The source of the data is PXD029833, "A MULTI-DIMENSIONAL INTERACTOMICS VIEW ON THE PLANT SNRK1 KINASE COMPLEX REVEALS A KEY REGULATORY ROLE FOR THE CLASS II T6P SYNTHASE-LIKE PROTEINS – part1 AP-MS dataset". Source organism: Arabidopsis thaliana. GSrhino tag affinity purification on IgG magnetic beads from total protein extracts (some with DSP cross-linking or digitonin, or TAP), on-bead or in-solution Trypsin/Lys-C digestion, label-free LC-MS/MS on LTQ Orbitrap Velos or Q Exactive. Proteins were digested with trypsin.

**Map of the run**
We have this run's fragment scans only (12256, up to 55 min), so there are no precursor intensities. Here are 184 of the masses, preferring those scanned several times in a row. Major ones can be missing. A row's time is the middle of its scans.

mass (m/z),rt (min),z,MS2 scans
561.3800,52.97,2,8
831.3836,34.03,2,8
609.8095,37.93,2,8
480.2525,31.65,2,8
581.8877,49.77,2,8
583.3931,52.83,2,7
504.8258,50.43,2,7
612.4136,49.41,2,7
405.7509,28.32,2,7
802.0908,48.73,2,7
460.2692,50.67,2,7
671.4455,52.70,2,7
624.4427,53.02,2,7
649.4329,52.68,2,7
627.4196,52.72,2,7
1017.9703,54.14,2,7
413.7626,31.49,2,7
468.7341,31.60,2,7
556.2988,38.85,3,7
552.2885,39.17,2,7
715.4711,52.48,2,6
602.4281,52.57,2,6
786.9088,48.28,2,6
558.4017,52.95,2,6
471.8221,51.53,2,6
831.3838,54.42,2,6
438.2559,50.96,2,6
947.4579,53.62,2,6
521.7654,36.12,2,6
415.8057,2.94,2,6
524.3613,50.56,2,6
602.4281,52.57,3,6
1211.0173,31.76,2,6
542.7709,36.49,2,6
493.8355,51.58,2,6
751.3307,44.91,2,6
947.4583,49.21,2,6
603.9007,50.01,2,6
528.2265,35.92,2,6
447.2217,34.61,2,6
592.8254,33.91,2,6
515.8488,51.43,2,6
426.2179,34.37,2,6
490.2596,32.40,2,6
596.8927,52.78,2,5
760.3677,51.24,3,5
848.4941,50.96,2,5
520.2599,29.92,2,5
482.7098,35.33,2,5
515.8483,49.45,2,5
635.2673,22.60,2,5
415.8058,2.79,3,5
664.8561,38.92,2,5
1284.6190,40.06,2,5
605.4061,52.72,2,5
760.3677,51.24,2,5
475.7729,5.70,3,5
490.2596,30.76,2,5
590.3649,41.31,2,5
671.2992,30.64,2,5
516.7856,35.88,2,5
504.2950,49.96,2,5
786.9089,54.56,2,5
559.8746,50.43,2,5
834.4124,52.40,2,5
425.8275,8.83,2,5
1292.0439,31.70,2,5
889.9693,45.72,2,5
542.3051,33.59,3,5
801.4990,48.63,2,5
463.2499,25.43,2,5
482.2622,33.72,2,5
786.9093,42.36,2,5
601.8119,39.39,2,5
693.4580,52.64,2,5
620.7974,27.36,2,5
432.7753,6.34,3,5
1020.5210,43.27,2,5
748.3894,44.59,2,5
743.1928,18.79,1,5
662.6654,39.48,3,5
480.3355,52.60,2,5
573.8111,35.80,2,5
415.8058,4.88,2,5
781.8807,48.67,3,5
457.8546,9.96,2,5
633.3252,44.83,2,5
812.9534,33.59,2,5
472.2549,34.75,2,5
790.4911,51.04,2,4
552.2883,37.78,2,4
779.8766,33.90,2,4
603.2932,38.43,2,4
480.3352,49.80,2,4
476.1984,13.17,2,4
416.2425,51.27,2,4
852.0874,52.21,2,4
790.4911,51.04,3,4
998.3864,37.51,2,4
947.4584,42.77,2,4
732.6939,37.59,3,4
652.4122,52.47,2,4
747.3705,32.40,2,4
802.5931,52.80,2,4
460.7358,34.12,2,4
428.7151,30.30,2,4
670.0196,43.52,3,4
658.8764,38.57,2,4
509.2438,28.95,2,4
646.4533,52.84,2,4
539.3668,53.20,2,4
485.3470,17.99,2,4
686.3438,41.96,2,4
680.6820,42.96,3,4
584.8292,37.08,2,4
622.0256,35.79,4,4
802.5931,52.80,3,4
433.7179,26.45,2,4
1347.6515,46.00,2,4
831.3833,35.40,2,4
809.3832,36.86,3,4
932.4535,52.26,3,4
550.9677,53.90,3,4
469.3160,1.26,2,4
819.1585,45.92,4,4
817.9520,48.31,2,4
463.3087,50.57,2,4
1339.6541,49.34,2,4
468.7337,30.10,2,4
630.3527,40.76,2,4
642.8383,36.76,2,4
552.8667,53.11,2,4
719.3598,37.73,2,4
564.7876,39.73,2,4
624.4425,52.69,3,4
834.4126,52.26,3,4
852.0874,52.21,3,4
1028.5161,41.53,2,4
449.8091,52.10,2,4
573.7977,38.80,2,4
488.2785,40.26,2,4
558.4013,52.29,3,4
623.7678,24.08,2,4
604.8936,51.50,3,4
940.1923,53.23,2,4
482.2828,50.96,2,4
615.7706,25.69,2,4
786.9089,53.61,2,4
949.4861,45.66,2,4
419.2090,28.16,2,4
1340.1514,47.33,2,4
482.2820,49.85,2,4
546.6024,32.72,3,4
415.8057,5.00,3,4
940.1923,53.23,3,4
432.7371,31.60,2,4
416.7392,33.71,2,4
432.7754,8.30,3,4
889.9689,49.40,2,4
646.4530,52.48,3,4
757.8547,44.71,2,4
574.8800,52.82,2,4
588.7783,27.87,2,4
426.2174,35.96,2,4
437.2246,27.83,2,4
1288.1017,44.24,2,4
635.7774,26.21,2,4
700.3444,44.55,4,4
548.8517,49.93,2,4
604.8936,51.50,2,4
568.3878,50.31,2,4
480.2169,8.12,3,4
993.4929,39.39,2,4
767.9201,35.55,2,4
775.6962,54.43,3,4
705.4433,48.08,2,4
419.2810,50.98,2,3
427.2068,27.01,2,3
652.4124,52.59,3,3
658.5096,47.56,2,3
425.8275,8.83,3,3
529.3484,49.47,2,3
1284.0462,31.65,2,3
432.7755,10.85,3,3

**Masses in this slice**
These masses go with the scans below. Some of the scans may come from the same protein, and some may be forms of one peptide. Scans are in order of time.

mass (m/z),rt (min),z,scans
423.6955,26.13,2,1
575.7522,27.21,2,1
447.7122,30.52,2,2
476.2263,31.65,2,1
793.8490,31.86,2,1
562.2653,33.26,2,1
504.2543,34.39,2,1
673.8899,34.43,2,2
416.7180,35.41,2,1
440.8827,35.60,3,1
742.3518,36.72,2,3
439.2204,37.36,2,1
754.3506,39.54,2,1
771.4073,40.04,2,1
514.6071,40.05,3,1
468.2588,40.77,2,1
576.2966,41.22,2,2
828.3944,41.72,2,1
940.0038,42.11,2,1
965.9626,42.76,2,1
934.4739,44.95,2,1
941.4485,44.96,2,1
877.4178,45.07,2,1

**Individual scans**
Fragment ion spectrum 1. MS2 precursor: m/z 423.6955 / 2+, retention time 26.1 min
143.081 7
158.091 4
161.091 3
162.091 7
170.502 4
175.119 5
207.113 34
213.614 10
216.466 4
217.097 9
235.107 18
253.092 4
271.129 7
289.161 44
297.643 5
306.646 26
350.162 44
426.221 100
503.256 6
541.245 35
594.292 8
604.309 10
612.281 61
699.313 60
Ions assigned:
  175.12 y1 +R
  289.16 y3 +GG
  426.22 y4 +H
  213.61 y4^2
  541.25 y5 +D
  271.13 y5^2
  612.28 y6 +A
  306.65 y6^2
  699.31 y7 +S
  350.16 y7^2
  235.11 b2 +FS
  158.09 y1-NH3
  297.64 y6-H2O^2
  217.10 b2-H2O
  207.11 a2
  253.09 int. DH
Top hit: FSADHGGR
How sure: confident
Protein: Probable alpha,alpha-trehalose-phosphate synthase [UDP-forming] 7 (TPS7, Q9LMI0)

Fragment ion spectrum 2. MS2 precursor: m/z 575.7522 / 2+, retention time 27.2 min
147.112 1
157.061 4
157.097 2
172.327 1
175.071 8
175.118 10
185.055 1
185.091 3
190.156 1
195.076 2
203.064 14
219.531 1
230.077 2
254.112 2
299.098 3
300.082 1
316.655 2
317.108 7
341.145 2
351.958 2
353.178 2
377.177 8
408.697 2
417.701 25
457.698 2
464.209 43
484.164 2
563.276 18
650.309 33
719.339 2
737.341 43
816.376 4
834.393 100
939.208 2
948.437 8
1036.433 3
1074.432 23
Ions assigned:
  175.12 y1 +R
  377.18 y3 +SD
  464.21 y4 +S
  563.28 y5 +V
  650.31 y6 +S
  737.34 y7 +S
  834.39 y8 +P
  417.70 y8^2
  948.44 y9 +N
  203.06 b2 +SD
  317.11 b3 +N
  316.66 y6-H2O^2
  816.38 y8-H2O
  408.70 y8-H2O^2
  185.06 b2-H2O
  299.10 b3-H2O
  300.08 b3-NH3
  484.16 b5-NH3
  175.07 a2
  157.10 int. PS-CO
  185.09 int. PS
  230.08 int. DN
Top hit: SDNPSSVSSDR
How sure: confident
Protein: Probable alpha,alpha-trehalose-phosphate synthase [UDP-forming] 7 (TPS7, Q9LMI0)

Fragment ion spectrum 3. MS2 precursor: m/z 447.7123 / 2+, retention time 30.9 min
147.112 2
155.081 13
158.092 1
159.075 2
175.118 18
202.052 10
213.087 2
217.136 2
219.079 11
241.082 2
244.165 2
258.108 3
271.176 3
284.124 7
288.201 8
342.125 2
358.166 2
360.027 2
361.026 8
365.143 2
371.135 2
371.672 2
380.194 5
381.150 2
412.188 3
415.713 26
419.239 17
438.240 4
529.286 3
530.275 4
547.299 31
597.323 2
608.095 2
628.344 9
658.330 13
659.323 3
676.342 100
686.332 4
Ions assigned:
  175.12 y1 +R
  288.20 y2 +L
  419.24 y3 +M
  547.30 y4 +Q
  676.34 y5 +E
  412.19 y6^2 +M[Oxidation]
  219.08 b2 +AM[Oxidation]
  158.09 y1-NH3
  271.18 y2-NH3
  529.29 y4-H2O
  530.28 y4-NH3
  658.33 y5-H2O
  380.19 y6-CH4SO^2
  155.08 b2-CH4SO
  284.12 b3-CH4SO
  415.71 prec-CH4SO^2
  258.11 int. EQ
Top hit: AM[Oxidation]EQMLR
How sure: confident
Protein: Probable alpha,alpha-trehalose-phosphate synthase [UDP-forming] 7 (TPS7, Q9LMI0)

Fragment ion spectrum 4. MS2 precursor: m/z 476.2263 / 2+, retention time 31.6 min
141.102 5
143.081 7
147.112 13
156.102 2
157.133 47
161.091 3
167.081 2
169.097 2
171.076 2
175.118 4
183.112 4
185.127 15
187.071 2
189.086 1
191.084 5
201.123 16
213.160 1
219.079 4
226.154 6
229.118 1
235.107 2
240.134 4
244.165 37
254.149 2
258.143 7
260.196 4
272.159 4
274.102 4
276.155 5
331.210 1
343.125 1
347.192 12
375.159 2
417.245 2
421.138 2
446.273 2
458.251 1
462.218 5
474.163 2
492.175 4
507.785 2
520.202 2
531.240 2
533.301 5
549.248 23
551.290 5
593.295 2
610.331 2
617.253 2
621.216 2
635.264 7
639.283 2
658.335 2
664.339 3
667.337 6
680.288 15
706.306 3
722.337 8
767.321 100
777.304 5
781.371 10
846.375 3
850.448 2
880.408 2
Ions assigned:
  147.11 y1 +K
  276.16 y2 +E
  347.19 y3 +A
  462.22 y4 +D
  549.25 y5 +S
  680.29 y6 +M
  767.32 y7 +S
  880.41 y8 +L
  185.13 b2 +AL
  272.16 b3 +S
  258.14 y2-H2O
  531.24 y5-H2O
  375.16 y7-H2O^2
  254.15 b3-H2O
  157.13 a2
  244.17 a3
  183.11 int. LS-H2O
  187.07 int. DA
  191.08 int. SM-CO
  201.12 int. LS
  219.08 int. SM
  274.10 int. SDA
  421.14 int. SMSD
Top hit: ALSMSDAEK
How sure: confident
Protein: Probable alpha,alpha-trehalose-phosphate synthase [UDP-forming] 7 (TPS7, Q9LMI0)

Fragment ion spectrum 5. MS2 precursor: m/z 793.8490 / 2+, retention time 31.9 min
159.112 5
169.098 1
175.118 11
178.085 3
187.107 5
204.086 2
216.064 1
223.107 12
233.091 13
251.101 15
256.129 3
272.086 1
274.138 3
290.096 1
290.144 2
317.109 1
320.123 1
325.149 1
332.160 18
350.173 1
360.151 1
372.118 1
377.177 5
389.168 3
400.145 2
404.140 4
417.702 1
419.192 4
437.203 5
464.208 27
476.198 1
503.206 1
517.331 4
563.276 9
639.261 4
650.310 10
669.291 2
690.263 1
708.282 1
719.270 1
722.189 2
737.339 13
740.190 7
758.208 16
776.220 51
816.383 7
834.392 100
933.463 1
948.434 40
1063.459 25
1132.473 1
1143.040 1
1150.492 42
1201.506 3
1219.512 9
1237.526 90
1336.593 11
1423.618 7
Against scan 2, the neutral mass is about 436.19 Da heavier. Recurring here: that scan's y3, y4, y5, y6, y7, y8, y8^2 and y9. Shifted by that mass: scan 2's b2 to 639.26 (b6 here).
Ions assigned:
  175.12 y1 +R
  290.14 y2 +D
  377.18 y3 +S
  464.21 y4 +S
  563.28 y5 +V
  650.31 y6 +S
  737.34 y7 +S
  834.39 y8 +P
  417.70 y8^2
  948.43 y9 +N
  1063.46 y10 +D
  1150.49 y11 +S
  1237.53 y12 +S
  1336.59 y13 +V
  1423.62 y14 +S
  251.10 b2 +YS
  350.17 b3 +V
  437.20 b4 +S
  639.26 b6 +SD
  360.15 y3-NH3
  816.38 y8-H2O
  1132.47 y11-H2O
  1219.51 y12-H2O
  233.09 b2-H2O
  332.16 b3-H2O
  419.19 b4-H2O
  223.11 a2
  159.11 int. SV-CO
  169.10 int. SV-H2O
  187.11 int. SV
  256.13 int. SVS-H2O
  272.09 int. SSD-H2O
  274.14 int. SVS
  290.10 int. SSD
  317.11 int. SDN
  389.17 int. VSSD
  404.14 int. SSDN
Top hit: YSVSSDNPSSVSSDR
How sure: confident
Protein: Probable alpha,alpha-trehalose-phosphate synthase [UDP-forming] 7 (TPS7, Q9LMI0)

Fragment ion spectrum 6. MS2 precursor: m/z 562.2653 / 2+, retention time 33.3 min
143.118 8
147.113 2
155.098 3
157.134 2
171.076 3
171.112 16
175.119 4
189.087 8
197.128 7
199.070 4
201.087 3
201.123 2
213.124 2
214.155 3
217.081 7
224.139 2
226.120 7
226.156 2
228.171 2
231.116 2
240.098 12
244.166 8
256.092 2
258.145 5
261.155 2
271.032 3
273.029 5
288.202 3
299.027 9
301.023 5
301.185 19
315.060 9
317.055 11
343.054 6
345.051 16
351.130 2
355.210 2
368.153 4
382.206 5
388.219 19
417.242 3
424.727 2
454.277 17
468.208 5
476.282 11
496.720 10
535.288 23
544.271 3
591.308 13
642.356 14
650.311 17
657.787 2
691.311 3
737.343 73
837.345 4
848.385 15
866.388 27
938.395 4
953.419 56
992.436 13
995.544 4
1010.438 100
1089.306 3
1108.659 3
Ions assigned:
  147.11 y1 +K
  244.17 y2 +P
  301.19 y3 +G
  388.22 y4 +S
  535.29 y5 +F
  650.31 y6 +D
  737.34 y7 +S
  866.39 y8 +E
  953.42 y9 +S
  1010.44 y10 +G
  171.11 b2 +LG
  258.15 b3 +S
  226.16 y2-H2O
  848.39 y8-H2O
  468.21 y9-H2O^2
  992.44 y10-H2O
  496.72 y10-H2O^2
  143.12 a2
  189.09 int. SE-CO
  199.07 int. SE-H2O
  217.08 int. SE
Top hit: LGSESDFSGPK
How sure: confident
Protein: Probable alpha,alpha-trehalose-phosphate synthase [UDP-forming] 7 (TPS7, Q9LMI0)

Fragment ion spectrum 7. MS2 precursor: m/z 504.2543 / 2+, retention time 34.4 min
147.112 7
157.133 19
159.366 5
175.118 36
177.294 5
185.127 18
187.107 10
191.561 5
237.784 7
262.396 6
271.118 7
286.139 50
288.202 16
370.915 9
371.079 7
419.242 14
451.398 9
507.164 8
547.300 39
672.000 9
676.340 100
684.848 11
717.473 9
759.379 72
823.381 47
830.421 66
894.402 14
Against scan 3, this peptide measures about 113.08 Da heavier. Recurring here: scan 3's y1, y2, y3, y4 and y5.
Ions assigned:
  175.12 y1 +R
  288.20 y2 +L
  419.24 y3 +M
  547.30 y4 +Q
  676.34 y5 +E
  823.38 y6 +M[Oxidation]
  185.13 b2 +LA
  759.38 y6-CH4SO
  830.42 y7-CH4SO
  157.13 a2
Top hit: LAM[Oxidation]EQMLR
How sure: confident
Protein: Probable alpha,alpha-trehalose-phosphate synthase [UDP-forming] 7 (TPS7, Q9LMI0)

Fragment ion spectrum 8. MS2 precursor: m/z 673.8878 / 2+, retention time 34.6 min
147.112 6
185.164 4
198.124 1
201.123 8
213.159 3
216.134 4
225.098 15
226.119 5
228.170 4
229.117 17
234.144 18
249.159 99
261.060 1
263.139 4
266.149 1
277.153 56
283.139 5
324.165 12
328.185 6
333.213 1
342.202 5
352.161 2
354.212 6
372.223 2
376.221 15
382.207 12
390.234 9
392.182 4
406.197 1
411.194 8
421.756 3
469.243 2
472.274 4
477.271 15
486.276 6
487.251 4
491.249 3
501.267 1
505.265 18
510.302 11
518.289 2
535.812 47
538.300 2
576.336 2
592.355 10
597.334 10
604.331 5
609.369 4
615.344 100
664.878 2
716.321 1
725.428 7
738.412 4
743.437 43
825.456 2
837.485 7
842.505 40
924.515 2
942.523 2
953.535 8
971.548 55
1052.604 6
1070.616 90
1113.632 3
Ions assigned:
  147.11 y1 +K
  234.14 y2 +S
  333.21 y3 +V
  390.23 y4 +G
  518.29 y5 +Q
  615.34 y6 +P
  743.44 y7 +K
  372.22 y7^2
  842.51 y8 +V
  421.76 y8^2
  971.55 y9 +E
  486.28 y9^2
  1070.62 y10 +V
  535.81 y10^2
  592.36 y11^2 +I
  277.15 b2 +YI
  376.22 b3 +V
  505.27 b4 +E
  604.33 b5 +V
  1113.63 b10
  216.13 y2-H2O
  501.27 y5-NH3
  597.33 y6-H2O
  725.43 y7-H2O
  953.54 y9-H2O
  477.27 y9-H2O^2
  1052.60 y10-H2O
  487.25 b4-H2O
  249.16 a2
  576.34 a5
  664.88 prec-H2O^2
  185.16 int. IV-CO
  198.12 int. PQ-CO
  201.12 int. VE-CO
  213.16 int. IV
  226.12 int. PQ
  228.17 int. VK
  229.12 int. VE
  283.14 int. PQG
  328.19 int. VEV
  342.20 int. IVE
  354.21 int. KPQ
  382.21 int. PQGV
Top hit: YIVEVKPQGVSK
How sure: confident
Protein: Probable alpha,alpha-trehalose-phosphate synthase [UDP-forming] 7 (TPS7, Q9LMI0)

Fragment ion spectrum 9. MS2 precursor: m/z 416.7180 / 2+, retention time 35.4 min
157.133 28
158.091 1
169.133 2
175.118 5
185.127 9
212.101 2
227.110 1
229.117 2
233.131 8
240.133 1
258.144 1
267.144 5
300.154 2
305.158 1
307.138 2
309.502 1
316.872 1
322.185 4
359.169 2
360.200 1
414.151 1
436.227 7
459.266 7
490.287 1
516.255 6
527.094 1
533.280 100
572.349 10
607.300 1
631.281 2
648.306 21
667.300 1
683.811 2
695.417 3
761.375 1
Ions assigned:
  175.12 y1 +R
  322.19 y2 +F
  436.23 y3 +N
  533.28 y4 +P
  267.14 y4^2
  648.31 y5 +D
  185.13 b2 +AL
  300.15 b3 +D
  158.09 y1-NH3
  305.16 y2-NH3
  516.26 y4-NH3
  631.28 y5-NH3
  157.13 a2
  212.10 int. PN
  229.12 int. LD
  359.17 int. PNF
Top hit: ALDPNFR
How sure: confident
Protein: Probable alpha,alpha-trehalose-phosphate synthase [UDP-forming] 7 (TPS7, Q9LMI0) (or a close relative)

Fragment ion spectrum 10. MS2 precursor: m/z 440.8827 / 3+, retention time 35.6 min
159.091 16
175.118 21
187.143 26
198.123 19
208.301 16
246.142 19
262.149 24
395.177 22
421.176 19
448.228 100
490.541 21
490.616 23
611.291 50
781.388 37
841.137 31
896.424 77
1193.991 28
Ions assigned:
  175.12 y1 +R
  262.15 y2 +S
  448.23 y3 +W
  611.29 y4 +Y
  781.39 y6 +VA
  896.42 y7 +D
  159.09 imm(W)
Top hit: VSTHDVAYWSR
How sure: confident
Protein: Probable alpha,alpha-trehalose-phosphate synthase [UDP-forming] 7 (TPS7, Q9LMI0)

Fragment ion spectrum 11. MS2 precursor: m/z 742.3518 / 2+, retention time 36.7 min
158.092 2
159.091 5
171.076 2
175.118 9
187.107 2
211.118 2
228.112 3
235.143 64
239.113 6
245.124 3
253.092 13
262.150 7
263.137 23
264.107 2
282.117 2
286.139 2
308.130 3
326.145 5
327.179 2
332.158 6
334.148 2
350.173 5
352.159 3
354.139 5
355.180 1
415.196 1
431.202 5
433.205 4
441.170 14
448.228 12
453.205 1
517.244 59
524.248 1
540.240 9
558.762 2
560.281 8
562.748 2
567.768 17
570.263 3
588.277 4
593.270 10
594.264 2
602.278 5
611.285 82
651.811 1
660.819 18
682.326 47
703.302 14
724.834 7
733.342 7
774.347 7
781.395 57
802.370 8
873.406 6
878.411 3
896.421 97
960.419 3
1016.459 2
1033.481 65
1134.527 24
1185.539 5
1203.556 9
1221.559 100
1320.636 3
Against scan 10, the neutral mass is about 163.06 Da heavier. Shared peaks include scan 10's y1, y2, y3, y6 and y7.
Ions assigned:
  175.12 y1 +R
  262.15 y2 +S
  448.23 y3 +W
  682.33 y5 +AY
  781.40 y6 +V
  896.42 y7 +D
  1033.48 y8 +H
  517.24 y8^2
  1134.53 y9 +T
  567.77 y9^2
  1221.56 y10 +S
  1320.64 y11 +V
  660.82 y11^2
  263.14 b2 +YV
  350.17 b3 +S
  588.28 b5 +TH
  703.30 b6 +D
  802.37 b7 +V
  873.41 b8 +A
  158.09 y1-NH3
  245.12 y2-NH3
  431.20 y3-NH3
  594.26 y4-NH3
  878.41 y7-H2O
  1016.46 y8-NH3
  558.76 y9-H2O^2
  1203.56 y10-H2O
  602.28 y10-H2O^2
  651.81 y11-H2O^2
  332.16 b3-H2O
  433.21 b4-H2O
  570.26 b5-H2O
  235.14 a2
  560.28 a5
  733.34 prec-H2O^2
  187.11 int. VS
  211.12 int. TH-CO
  239.11 int. TH
  253.09 int. HD
  286.14 int. DVA
  326.15 int. STH
  352.16 int. HDV
  354.14 int. THD
  441.17 int. STHD
  453.21 int. THDV
  159.09 imm(W)
Top hit: YVSTHDVAYWSR
How sure: confident
Protein: Probable alpha,alpha-trehalose-phosphate synthase [UDP-forming] 7 (TPS7, Q9LMI0)

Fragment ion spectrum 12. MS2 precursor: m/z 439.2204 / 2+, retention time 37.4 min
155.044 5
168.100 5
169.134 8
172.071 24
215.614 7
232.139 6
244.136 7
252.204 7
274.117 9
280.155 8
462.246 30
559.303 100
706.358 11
Ions assigned:
  232.14 y2 +GR
  462.25 y4 +VM
  559.30 y5 +P
  280.16 y5^2
  706.36 y6 +F
  172.07 b2 +GN
  155.04 b2-NH3
Top hit: GNFPVMGR
How sure: confident
Protein: Probable alpha,alpha-trehalose-phosphate synthase [UDP-forming] 7 (TPS7, Q9LMI0)

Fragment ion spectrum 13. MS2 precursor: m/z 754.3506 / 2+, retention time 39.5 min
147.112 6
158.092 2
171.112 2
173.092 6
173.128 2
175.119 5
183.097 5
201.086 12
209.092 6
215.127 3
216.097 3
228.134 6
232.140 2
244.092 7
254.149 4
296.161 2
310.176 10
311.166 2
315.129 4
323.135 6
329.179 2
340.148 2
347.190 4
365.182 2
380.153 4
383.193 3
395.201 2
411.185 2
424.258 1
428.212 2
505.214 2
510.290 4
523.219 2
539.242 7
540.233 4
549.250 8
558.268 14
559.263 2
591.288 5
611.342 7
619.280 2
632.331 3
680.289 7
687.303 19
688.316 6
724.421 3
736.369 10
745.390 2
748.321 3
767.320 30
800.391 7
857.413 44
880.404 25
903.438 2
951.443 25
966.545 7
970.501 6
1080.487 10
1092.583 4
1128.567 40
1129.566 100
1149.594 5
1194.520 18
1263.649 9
Compared with scan 4, this peptide measures about 556.25 Da heavier. Recurring here: that scan's y1, y3, y5, y6, y7 and y8.
Ions assigned:
  147.11 y1 +K
  347.19 y3 +AE
  549.25 y5 +SD
  680.29 y6 +M
  767.32 y7 +S
  880.40 y8 +L
  951.44 y9 +A
  1080.49 y10 +E
  1194.52 y11 +N
  201.09 b2 +EA
  428.21 b4 +LN
  329.18 y3-H2O
  296.16 b3-H2O
  411.19 b4-NH3
  539.24 b5-H2O
  540.23 b5-NH3
  173.09 a2
  315.13 int. NEA
Top hit: EALNEALSMSDAEK
How sure: confident
Protein: Probable alpha,alpha-trehalose-phosphate synthase [UDP-forming] 7 (TPS7, Q9LMI0)

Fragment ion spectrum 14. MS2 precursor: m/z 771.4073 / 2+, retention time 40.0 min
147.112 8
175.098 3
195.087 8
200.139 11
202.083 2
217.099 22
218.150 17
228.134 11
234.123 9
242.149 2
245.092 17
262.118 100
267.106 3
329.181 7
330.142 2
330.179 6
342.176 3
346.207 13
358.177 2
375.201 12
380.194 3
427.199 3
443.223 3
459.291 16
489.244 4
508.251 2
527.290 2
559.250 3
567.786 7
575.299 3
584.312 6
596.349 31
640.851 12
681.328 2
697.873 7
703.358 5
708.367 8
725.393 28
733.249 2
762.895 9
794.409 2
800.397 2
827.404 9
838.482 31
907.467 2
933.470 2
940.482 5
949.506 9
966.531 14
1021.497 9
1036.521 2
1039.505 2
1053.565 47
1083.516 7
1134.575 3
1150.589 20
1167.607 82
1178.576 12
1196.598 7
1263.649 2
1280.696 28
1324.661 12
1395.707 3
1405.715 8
Ions assigned:
  147.11 y1 +K
  218.15 y2 +A
  346.21 y3 +Q
  459.29 y4 +L
  596.35 y5 +H
  725.39 y6 +E
  838.48 y7 +L
  966.53 y8 +Q
  1053.57 y9 +S
  527.29 y9^2
  1167.61 y10 +N
  584.31 y10^2
  1280.70 y11 +I
  640.85 y11^2
  697.87 y12^2 +N
  262.12 b2 +FN
  375.20 b3 +I
  489.24 b4 +N
  1083.52 b9
  1196.60 b10 +L
  1324.66 b11 +Q
  1395.71 b12 +A
  200.14 y2-H2O
  329.18 y3-NH3
  708.37 y6-NH3
  949.51 y8-NH3
  1150.59 y10-NH3
  575.30 y10-H2O^2
  245.09 b2-NH3
  358.18 b3-NH3
  559.25 b5-NH3
  800.40 b7-NH3
  234.12 a2
  762.90 prec-NH3^2
  202.08 int. NS
  228.13 int. NI
  242.15 int. QL
  267.11 int. EH
  330.14 int. NSQ
  342.18 int. NIN
  380.19 int. LEH
  443.22 int. INSQ
  508.25 int. QLEH
Top hit: FNINSQLEHLQAK
How sure: confident
Protein: Uncharacterized protein At3g23325 (At3g23325, Q9LW64) (or a close relative)

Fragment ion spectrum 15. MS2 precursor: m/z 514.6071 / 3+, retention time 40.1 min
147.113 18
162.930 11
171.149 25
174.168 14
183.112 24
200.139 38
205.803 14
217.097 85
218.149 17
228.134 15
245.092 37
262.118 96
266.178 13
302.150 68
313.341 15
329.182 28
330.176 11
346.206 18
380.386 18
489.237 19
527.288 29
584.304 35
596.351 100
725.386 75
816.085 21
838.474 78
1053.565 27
Same neutral mass as scan 14, in a different charge state and at about the same time. Shared peaks include that scan's y2, y3, y5, y6, y7, y9, y9^2 and y10^2.
Ions assigned:
  147.11 y1 +K
  218.15 y2 +A
  346.21 y3 +Q
  596.35 y5 +HL
  725.39 y6 +E
  838.47 y7 +L
  1053.57 y9 +SQ
  527.29 y9^2
  584.30 y10^2 +N
  262.12 b2 +FN
  489.24 b4 +IN
  200.14 y2-H2O
  329.18 y3-NH3
  245.09 b2-NH3
  228.13 int. NI
Top hit: FNINSQLEHLQAK
How sure: confident
Protein: Uncharacterized protein At3g23325 (At3g23325, Q9LW64) (or a close relative)

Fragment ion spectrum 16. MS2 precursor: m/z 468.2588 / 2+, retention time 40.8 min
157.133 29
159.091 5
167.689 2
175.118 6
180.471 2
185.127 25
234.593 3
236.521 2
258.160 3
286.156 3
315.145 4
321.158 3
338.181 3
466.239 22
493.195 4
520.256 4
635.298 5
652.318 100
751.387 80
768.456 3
Ions assigned:
  175.12 y1 +R
  338.18 y2 +Y
  466.24 y3 +Q
  652.32 y4 +W
  751.39 y5 +V
  185.13 b2 +AL
  321.16 y2-NH3
  635.30 y4-NH3
  157.13 a2
  258.16 int. VW-CO
  286.16 int. VW
  315.15 int. WQ
  159.09 imm(W)
Top hit: ALVWQYR
How sure: confident
Protein: Probable alpha,alpha-trehalose-phosphate synthase [UDP-forming] 7 (TPS7, Q9LMI0)

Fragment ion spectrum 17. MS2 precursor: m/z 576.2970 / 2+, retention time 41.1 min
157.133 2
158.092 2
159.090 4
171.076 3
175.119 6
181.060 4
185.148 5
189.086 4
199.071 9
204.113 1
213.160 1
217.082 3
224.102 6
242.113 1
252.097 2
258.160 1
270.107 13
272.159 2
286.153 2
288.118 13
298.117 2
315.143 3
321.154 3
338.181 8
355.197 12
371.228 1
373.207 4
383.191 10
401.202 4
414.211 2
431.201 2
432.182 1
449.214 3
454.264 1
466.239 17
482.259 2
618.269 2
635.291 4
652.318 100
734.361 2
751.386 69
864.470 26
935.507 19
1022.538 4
Against scan 16, the neutral mass is about 216.08 Da heavier. Recurring here: scan 16's y1, y2, y3, y4 and y5. Moved by the same mass: that scan's b2 to 401.20 (b4 here).
Ions assigned:
  175.12 y1 +R
  338.18 y2 +Y
  466.24 y3 +Q
  652.32 y4 +W
  751.39 y5 +V
  864.47 y6 +L
  935.51 y7 +A
  1022.54 y8 +S
  217.08 b2 +ES
  288.12 b3 +A
  401.20 b4 +L
  158.09 y1-NH3
  321.15 y2-NH3
  449.21 y3-NH3
  635.29 y4-NH3
  734.36 y5-NH3
  199.07 b2-H2O
  270.11 b3-H2O
  383.19 b4-H2O
  482.26 b5-H2O
  189.09 a2
  373.21 a4
  213.16 int. LV
  258.16 int. VW-CO
  272.16 int. SAL
  286.15 int. VW
  315.14 int. WQ
  371.23 int. SALV
  414.21 int. VWQ
  159.09 imm(W)
Top hit: ESALVWQYR
How sure: confident
Protein: Probable alpha,alpha-trehalose-phosphate synthase [UDP-forming] 7 (TPS7, Q9LMI0)

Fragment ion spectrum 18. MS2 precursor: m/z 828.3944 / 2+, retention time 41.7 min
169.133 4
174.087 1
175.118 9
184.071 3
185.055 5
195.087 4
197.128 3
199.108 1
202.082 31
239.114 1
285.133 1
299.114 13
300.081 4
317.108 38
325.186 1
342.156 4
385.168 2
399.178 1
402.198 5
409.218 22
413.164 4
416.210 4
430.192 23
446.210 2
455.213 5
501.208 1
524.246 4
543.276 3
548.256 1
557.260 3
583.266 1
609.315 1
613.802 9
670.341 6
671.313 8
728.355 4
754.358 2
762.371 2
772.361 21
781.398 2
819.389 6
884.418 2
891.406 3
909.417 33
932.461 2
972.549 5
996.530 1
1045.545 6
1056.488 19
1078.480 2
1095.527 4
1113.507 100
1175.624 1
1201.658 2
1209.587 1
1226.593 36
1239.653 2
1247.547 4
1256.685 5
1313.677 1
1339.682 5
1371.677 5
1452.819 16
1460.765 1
Ions assigned:
  175.12 y1 +R
  409.22 y3 +YA
  524.25 y4 +D
  671.31 y5 +F
  772.36 y6 +T
  909.42 y7 +H
  455.21 y7^2
  1056.49 y8 +F
  1113.51 y9 +G
  557.26 y9^2
  1226.59 y10 +I
  613.80 y10^2
  1339.68 y11 +L
  670.34 y11^2
  202.08 b2 +NS
  317.11 b3 +D
  430.19 b4 +L
  543.28 b5 +I
  884.42 b8 +GFH
  891.41 y7-H2O
  446.21 y7-H2O^2
  548.26 y9-H2O^2
  762.37 y13-H2O^2
  184.07 b2-H2O
  185.06 b2-NH3
  300.08 b3-NH3
  413.16 b4-NH3
  583.27 b6-NH3
  174.09 a2
  402.20 a4
  819.39 prec-H2O^2
  239.11 int. HT
  285.13 int. FH
  342.16 int. GFH
  501.21 int. HTFD
Top hit: NSDLIGFHTFDYAR
How sure: confident
Protein: Probable alpha,alpha-trehalose-phosphate synthase [UDP-forming] 7 (TPS7, Q9LMI0) (or a close relative)

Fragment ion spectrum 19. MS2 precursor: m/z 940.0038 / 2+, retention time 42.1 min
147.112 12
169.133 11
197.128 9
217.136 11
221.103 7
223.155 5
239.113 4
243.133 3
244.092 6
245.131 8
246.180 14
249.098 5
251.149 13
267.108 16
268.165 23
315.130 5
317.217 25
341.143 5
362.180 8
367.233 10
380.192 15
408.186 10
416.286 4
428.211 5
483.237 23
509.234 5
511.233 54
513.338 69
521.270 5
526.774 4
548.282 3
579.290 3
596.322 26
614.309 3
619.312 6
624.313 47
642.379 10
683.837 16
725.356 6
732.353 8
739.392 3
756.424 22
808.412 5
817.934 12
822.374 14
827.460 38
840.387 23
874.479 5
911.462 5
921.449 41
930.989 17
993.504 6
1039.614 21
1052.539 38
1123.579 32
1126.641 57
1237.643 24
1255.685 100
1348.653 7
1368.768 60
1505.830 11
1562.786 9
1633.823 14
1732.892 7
Ions assigned:
  147.11 y1 +K
  246.18 y2 +V
  317.22 y3 +A
  416.29 y4 +V
  513.34 y5 +P
  642.38 y6 +E
  756.42 y7 +N
  827.46 y8 +A
  1039.61 y10 +VL
  1126.64 y11 +S
  1255.69 y12 +E
  1368.77 y13 +L
  1505.83 y14 +H
  817.93 y15^2 +E
  874.48 y16^2 +L
  245.13 b2 +ML
  511.23 b4 +EH
  624.31 b5 +L
  840.39 b7 +ES
  1052.54 b9 +VL
  526.77 b9^2
  1123.58 b10 +A
  619.31 b11^2 +N
  683.84 b12^2 +E
  1562.79 b14 +PV
  1633.82 b15 +A
  1732.89 b16 +V
  739.39 y7-NH3
  822.37 b7-H2O
  921.45 b8-H2O
  1348.65 b12-H2O
  808.41 b15-H2O^2
  217.14 a2
  483.24 a4
  596.32 a5
  930.99 prec-H2O^2
  169.13 int. PV-CO
  197.13 int. PV
  223.16 int. HL-CO
  239.11 int. EH-CO
  243.13 int. LE
  244.09 int. NE
  249.10 int. EH-H2O
  251.15 int. HL
  267.11 int. EH
  268.17 int. PVA
  315.13 int. ANE
  341.14 int. NEP
  362.18 int. LEH-H2O
  367.23 int. PVAV
  380.19 int. LEH
  428.21 int. LANE
  509.23 int. EHLE
Top hit: MLEHLESVLANEPVAVK
How sure: confident
Protein: Probable alpha,alpha-trehalose-phosphate synthase [UDP-forming] 7 (TPS7, Q9LMI0)

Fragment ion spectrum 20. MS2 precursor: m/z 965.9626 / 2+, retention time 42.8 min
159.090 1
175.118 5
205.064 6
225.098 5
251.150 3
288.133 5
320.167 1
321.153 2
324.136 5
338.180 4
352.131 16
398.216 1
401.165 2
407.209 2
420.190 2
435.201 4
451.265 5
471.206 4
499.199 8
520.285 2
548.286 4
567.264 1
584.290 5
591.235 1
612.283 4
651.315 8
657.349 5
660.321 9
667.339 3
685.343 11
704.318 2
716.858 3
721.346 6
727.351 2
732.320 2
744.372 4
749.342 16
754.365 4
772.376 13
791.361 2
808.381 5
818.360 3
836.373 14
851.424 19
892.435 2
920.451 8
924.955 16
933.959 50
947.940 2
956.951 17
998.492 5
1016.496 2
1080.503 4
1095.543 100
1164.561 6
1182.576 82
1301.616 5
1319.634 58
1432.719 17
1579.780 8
Ions assigned:
  175.12 y1 +R
  338.18 y2 +Y
  451.27 y3 +I
  667.34 y5 +SE
  754.37 y6 +S
  851.42 y7 +P
  998.49 y8 +F
  1095.54 y9 +P
  1182.58 y10 +S
  1319.63 y11 +H
  660.32 y11^2
  1432.72 y12 +L
  716.86 y12^2
  1579.78 y13 +F
  892.44 y15^2 +GF
  205.06 b2 +M[Oxidation]G
  352.13 b3 +F
  499.20 b4 +F
  612.28 b5 +L
  749.34 b6 +H
  836.37 b7 +S
  1080.50 b9 +PF
  321.15 y2-NH3
  1164.56 y10-H2O
  1301.62 y11-H2O
  651.32 y11-H2O^2
  288.13 b3-CH4SO
  435.20 b4-CH4SO
  548.29 b5-CH4SO
  685.34 b6-CH4SO
  772.38 b7-CH4SO
  818.36 b7-H2O
  1016.50 b9-CH4SO
  324.14 a3
  471.21 a4
  584.29 a5
  721.35 a6
  808.38 a7
  933.96 prec-CH4SO^2
  956.95 prec-H2O^2
  225.10 int. HS
  251.15 int. LH
  398.22 int. FLH
  401.17 int. PSSE
Top hit: M[Oxidation]GFFLHSPFPSSEIYR
How sure: confident
Protein: Probable alpha,alpha-trehalose-phosphate synthase [UDP-forming] 7 (TPS7, Q9LMI0)

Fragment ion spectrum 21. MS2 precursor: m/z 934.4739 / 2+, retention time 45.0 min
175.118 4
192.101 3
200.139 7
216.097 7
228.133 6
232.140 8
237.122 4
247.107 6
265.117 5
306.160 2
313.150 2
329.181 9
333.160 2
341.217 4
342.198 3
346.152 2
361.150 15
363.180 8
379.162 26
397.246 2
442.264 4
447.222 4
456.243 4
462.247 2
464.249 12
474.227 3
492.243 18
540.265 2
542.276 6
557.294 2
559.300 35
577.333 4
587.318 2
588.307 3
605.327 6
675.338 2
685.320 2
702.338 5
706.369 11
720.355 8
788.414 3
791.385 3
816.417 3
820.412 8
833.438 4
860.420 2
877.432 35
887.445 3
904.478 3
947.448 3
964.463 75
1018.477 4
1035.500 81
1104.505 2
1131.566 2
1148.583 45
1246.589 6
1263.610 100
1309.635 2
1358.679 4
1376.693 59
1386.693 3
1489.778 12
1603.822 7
Against scan 12, the neutral mass is about 990.51 Da heavier. Recurring here: scan 12's y2, y4, y5 and y6.
Ions assigned:
  175.12 y1 +R
  232.14 y2 +G
  363.18 y3 +M
  462.25 y4 +V
  559.30 y5 +P
  706.37 y6 +F
  820.41 y7 +N
  877.43 y8 +G
  964.46 y9 +S
  1035.50 y10 +A
  1148.58 y11 +L
  1263.61 y12 +D
  1376.69 y13 +L
  1489.78 y14 +L
  1603.82 y15 +N
  265.12 b2 +YT
  379.16 b3 +N
  492.24 b4 +L
  605.33 b5 +L
  720.36 b6 +D
  833.44 b7 +L
  904.48 b8 +A
  1309.64 b12
  346.15 y3-NH3
  542.28 y5-NH3
  1018.48 y10-NH3
  1131.57 y11-NH3
  1246.59 y12-NH3
  1358.68 y13-H2O
  247.11 b2-H2O
  361.15 b3-H2O
  587.32 b5-H2O
  702.34 b6-H2O
  816.42 b7-NH3
  887.45 b8-NH3
  237.12 a2
  464.25 a4
  577.33 a5
  200.14 int. NL-CO
  216.10 int. TN
  228.13 int. NL
  329.18 int. TNL
  341.22 int. NLL
  442.26 int. TNLL
  456.24 int. NLLD
Top hit: YTNLLDLASGNFPVMGR
How sure: confident
Protein: Probable alpha,alpha-trehalose-phosphate synthase [UDP-forming] 7 (TPS7, Q9LMI0)

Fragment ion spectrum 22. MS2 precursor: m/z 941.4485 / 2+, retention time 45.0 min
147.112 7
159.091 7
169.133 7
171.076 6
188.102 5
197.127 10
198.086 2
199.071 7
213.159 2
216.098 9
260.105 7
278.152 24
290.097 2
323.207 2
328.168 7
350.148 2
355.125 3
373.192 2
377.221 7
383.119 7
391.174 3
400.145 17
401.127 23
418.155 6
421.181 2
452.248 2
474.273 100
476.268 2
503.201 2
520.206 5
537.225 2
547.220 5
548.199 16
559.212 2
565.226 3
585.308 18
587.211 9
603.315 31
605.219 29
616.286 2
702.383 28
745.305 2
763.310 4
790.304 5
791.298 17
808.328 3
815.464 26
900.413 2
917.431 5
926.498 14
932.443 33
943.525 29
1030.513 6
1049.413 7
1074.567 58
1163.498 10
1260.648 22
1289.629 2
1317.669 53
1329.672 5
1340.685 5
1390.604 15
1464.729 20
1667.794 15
Ions assigned:
  147.11 y1 +K
  278.15 y2 +M
  377.22 y3 +V
  474.27 y4 +P
  603.32 y5 +E
  702.38 y6 +V
  815.46 y7 +I
  943.53 y8 +Q
  1074.57 y9 +M
  1260.65 y10 +W
  1317.67 y11 +G
  1464.73 y12 +F
  216.10 b2 +QS
  418.16 b4 +SD
  565.23 b5 +F
  808.33 b7 +GW
  585.31 y5-H2O
  926.50 y8-NH3
  198.09 b2-H2O
  199.07 b2-NH3
  400.15 b4-H2O
  401.13 b4-NH3
  547.22 b5-H2O
  548.20 b5-NH3
  605.22 b6-NH3
  790.30 b7-H2O
  791.30 b7-NH3
  1049.41 b9-H2O
  1390.60 b12-H2O
  188.10 a2
  537.23 a5
  932.44 prec-H2O^2
  169.13 int. PV-CO
  197.13 int. PV
  213.16 int. IV
  260.11 int. MQ
  290.10 int. SSD
  328.17 int. PVM
  373.19 int. MQI
  391.17 int. FGW
  159.09 imm(W)
Top hit: QSSDFGWMQIVEPVMK
How sure: confident
Protein: Probable alpha,alpha-trehalose-phosphate synthase [UDP-forming] 7 (TPS7, Q9LMI0)

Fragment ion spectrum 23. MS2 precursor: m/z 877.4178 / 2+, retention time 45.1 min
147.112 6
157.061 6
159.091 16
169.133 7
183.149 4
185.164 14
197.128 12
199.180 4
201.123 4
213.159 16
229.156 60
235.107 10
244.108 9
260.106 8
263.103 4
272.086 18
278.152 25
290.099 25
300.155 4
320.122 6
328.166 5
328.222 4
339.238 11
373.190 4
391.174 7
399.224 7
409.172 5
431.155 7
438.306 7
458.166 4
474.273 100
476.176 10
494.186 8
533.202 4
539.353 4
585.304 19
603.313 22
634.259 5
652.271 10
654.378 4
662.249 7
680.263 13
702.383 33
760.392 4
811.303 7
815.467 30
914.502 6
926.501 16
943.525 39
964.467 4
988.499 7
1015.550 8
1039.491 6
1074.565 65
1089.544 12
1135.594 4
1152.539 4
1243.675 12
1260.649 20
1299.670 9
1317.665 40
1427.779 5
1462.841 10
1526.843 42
Against scan 22, the neutral mass is about 128.06 Da lighter. Recurring here: that scan's y4, y5, y6, y7, y8, y9, y10 and y11. Shifted by that mass: scan 22's b4 to 290.10 (b3 here), b7 to 680.26 (b6 here).
Ions assigned:
  147.11 y1 +K
  278.15 y2 +M
  474.27 y4 +PV
  603.31 y5 +E
  702.38 y6 +V
  815.47 y7 +I
  943.53 y8 +Q
  1074.57 y9 +M
  1260.65 y10 +W
  1317.67 y11 +G
  290.10 b3 +SSD
  494.19 b5 +FG
  680.26 b6 +W
  811.30 b7 +M
  585.30 y5-H2O
  926.50 y8-NH3
  157.06 b2-H2O
  272.09 b3-H2O
  476.18 b5-H2O
  662.25 b6-H2O
  652.27 a6
  169.13 int. PV-CO
  185.16 int. IV-CO
  197.13 int. PV
  213.16 int. IV
  235.11 int. DF-CO
  244.11 int. GW
  260.11 int. MQ
  263.10 int. DF
  320.12 int. DFG
  328.17 int. PVM
  373.19 int. MQI
  391.17 int. FGW
  159.09 imm(W)
Top hit: SSDFGWMQIVEPVMK
How sure: confident
Protein: Probable alpha,alpha-trehalose-phosphate synthase [UDP-forming] 7 (TPS7, Q9LMI0)

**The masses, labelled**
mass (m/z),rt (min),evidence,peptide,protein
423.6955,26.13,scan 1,FSADHGGR,TPS7
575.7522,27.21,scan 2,SDNPSSVSSDR,TPS7
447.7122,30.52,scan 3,AM[Oxidation]EQMLR,TPS7
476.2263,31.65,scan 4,ALSMSDAEK,TPS7
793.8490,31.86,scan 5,YSVSSDNPSSVSSDR,TPS7
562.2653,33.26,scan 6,LGSESDFSGPK,TPS7
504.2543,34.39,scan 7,LAM[Oxidation]EQMLR,TPS7
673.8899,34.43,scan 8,YIVEVKPQGVSK,TPS7
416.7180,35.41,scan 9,ALDPNFR,TPS7 (or a close relative)
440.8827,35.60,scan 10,VSTHDVAYWSR,TPS7
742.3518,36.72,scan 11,YVSTHDVAYWSR,TPS7
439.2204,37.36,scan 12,GNFPVMGR,TPS7
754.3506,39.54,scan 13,EALNEALSMSDAEK,TPS7
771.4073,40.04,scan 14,FNINSQLEHLQAK,At3g23325 (or a close relative)
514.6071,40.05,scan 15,FNINSQLEHLQAK,At3g23325 (or a close relative)
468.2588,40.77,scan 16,ALVWQYR,TPS7
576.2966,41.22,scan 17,ESALVWQYR,TPS7
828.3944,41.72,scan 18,NSDLIGFHTFDYAR,TPS7 (or a close relative)
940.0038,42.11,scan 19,MLEHLESVLANEPVAVK,TPS7
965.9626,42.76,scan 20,M[Oxidation]GFFLHSPFPSSEIYR,TPS7
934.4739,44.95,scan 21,YTNLLDLASGNFPVMGR,TPS7
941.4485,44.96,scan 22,QSSDFGWMQIVEPVMK,TPS7
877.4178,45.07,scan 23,SSDFGWMQIVEPVMK,TPS7

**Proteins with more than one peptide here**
- Scans 1, 2, 3, 4, 5, 6, 7, 8, 9, 10, 11, 12, 13, 16, 17, 18, 19, 20, 21, 22 and 23: 21 peptides of Probable alpha,alpha-trehalose-phosphate synthase [UDP-forming] 7 (TPS7, Q9LMI0). These scans cover residues 6-22, 46-60, 162-169, 223-238, 252-265, 352-359, 456-466, 498-511, 521-532, 563-569, 669-684, 699-707, 721-737 and 741-752 of its 851 residues. 2 of the peptides could also come from a close relative.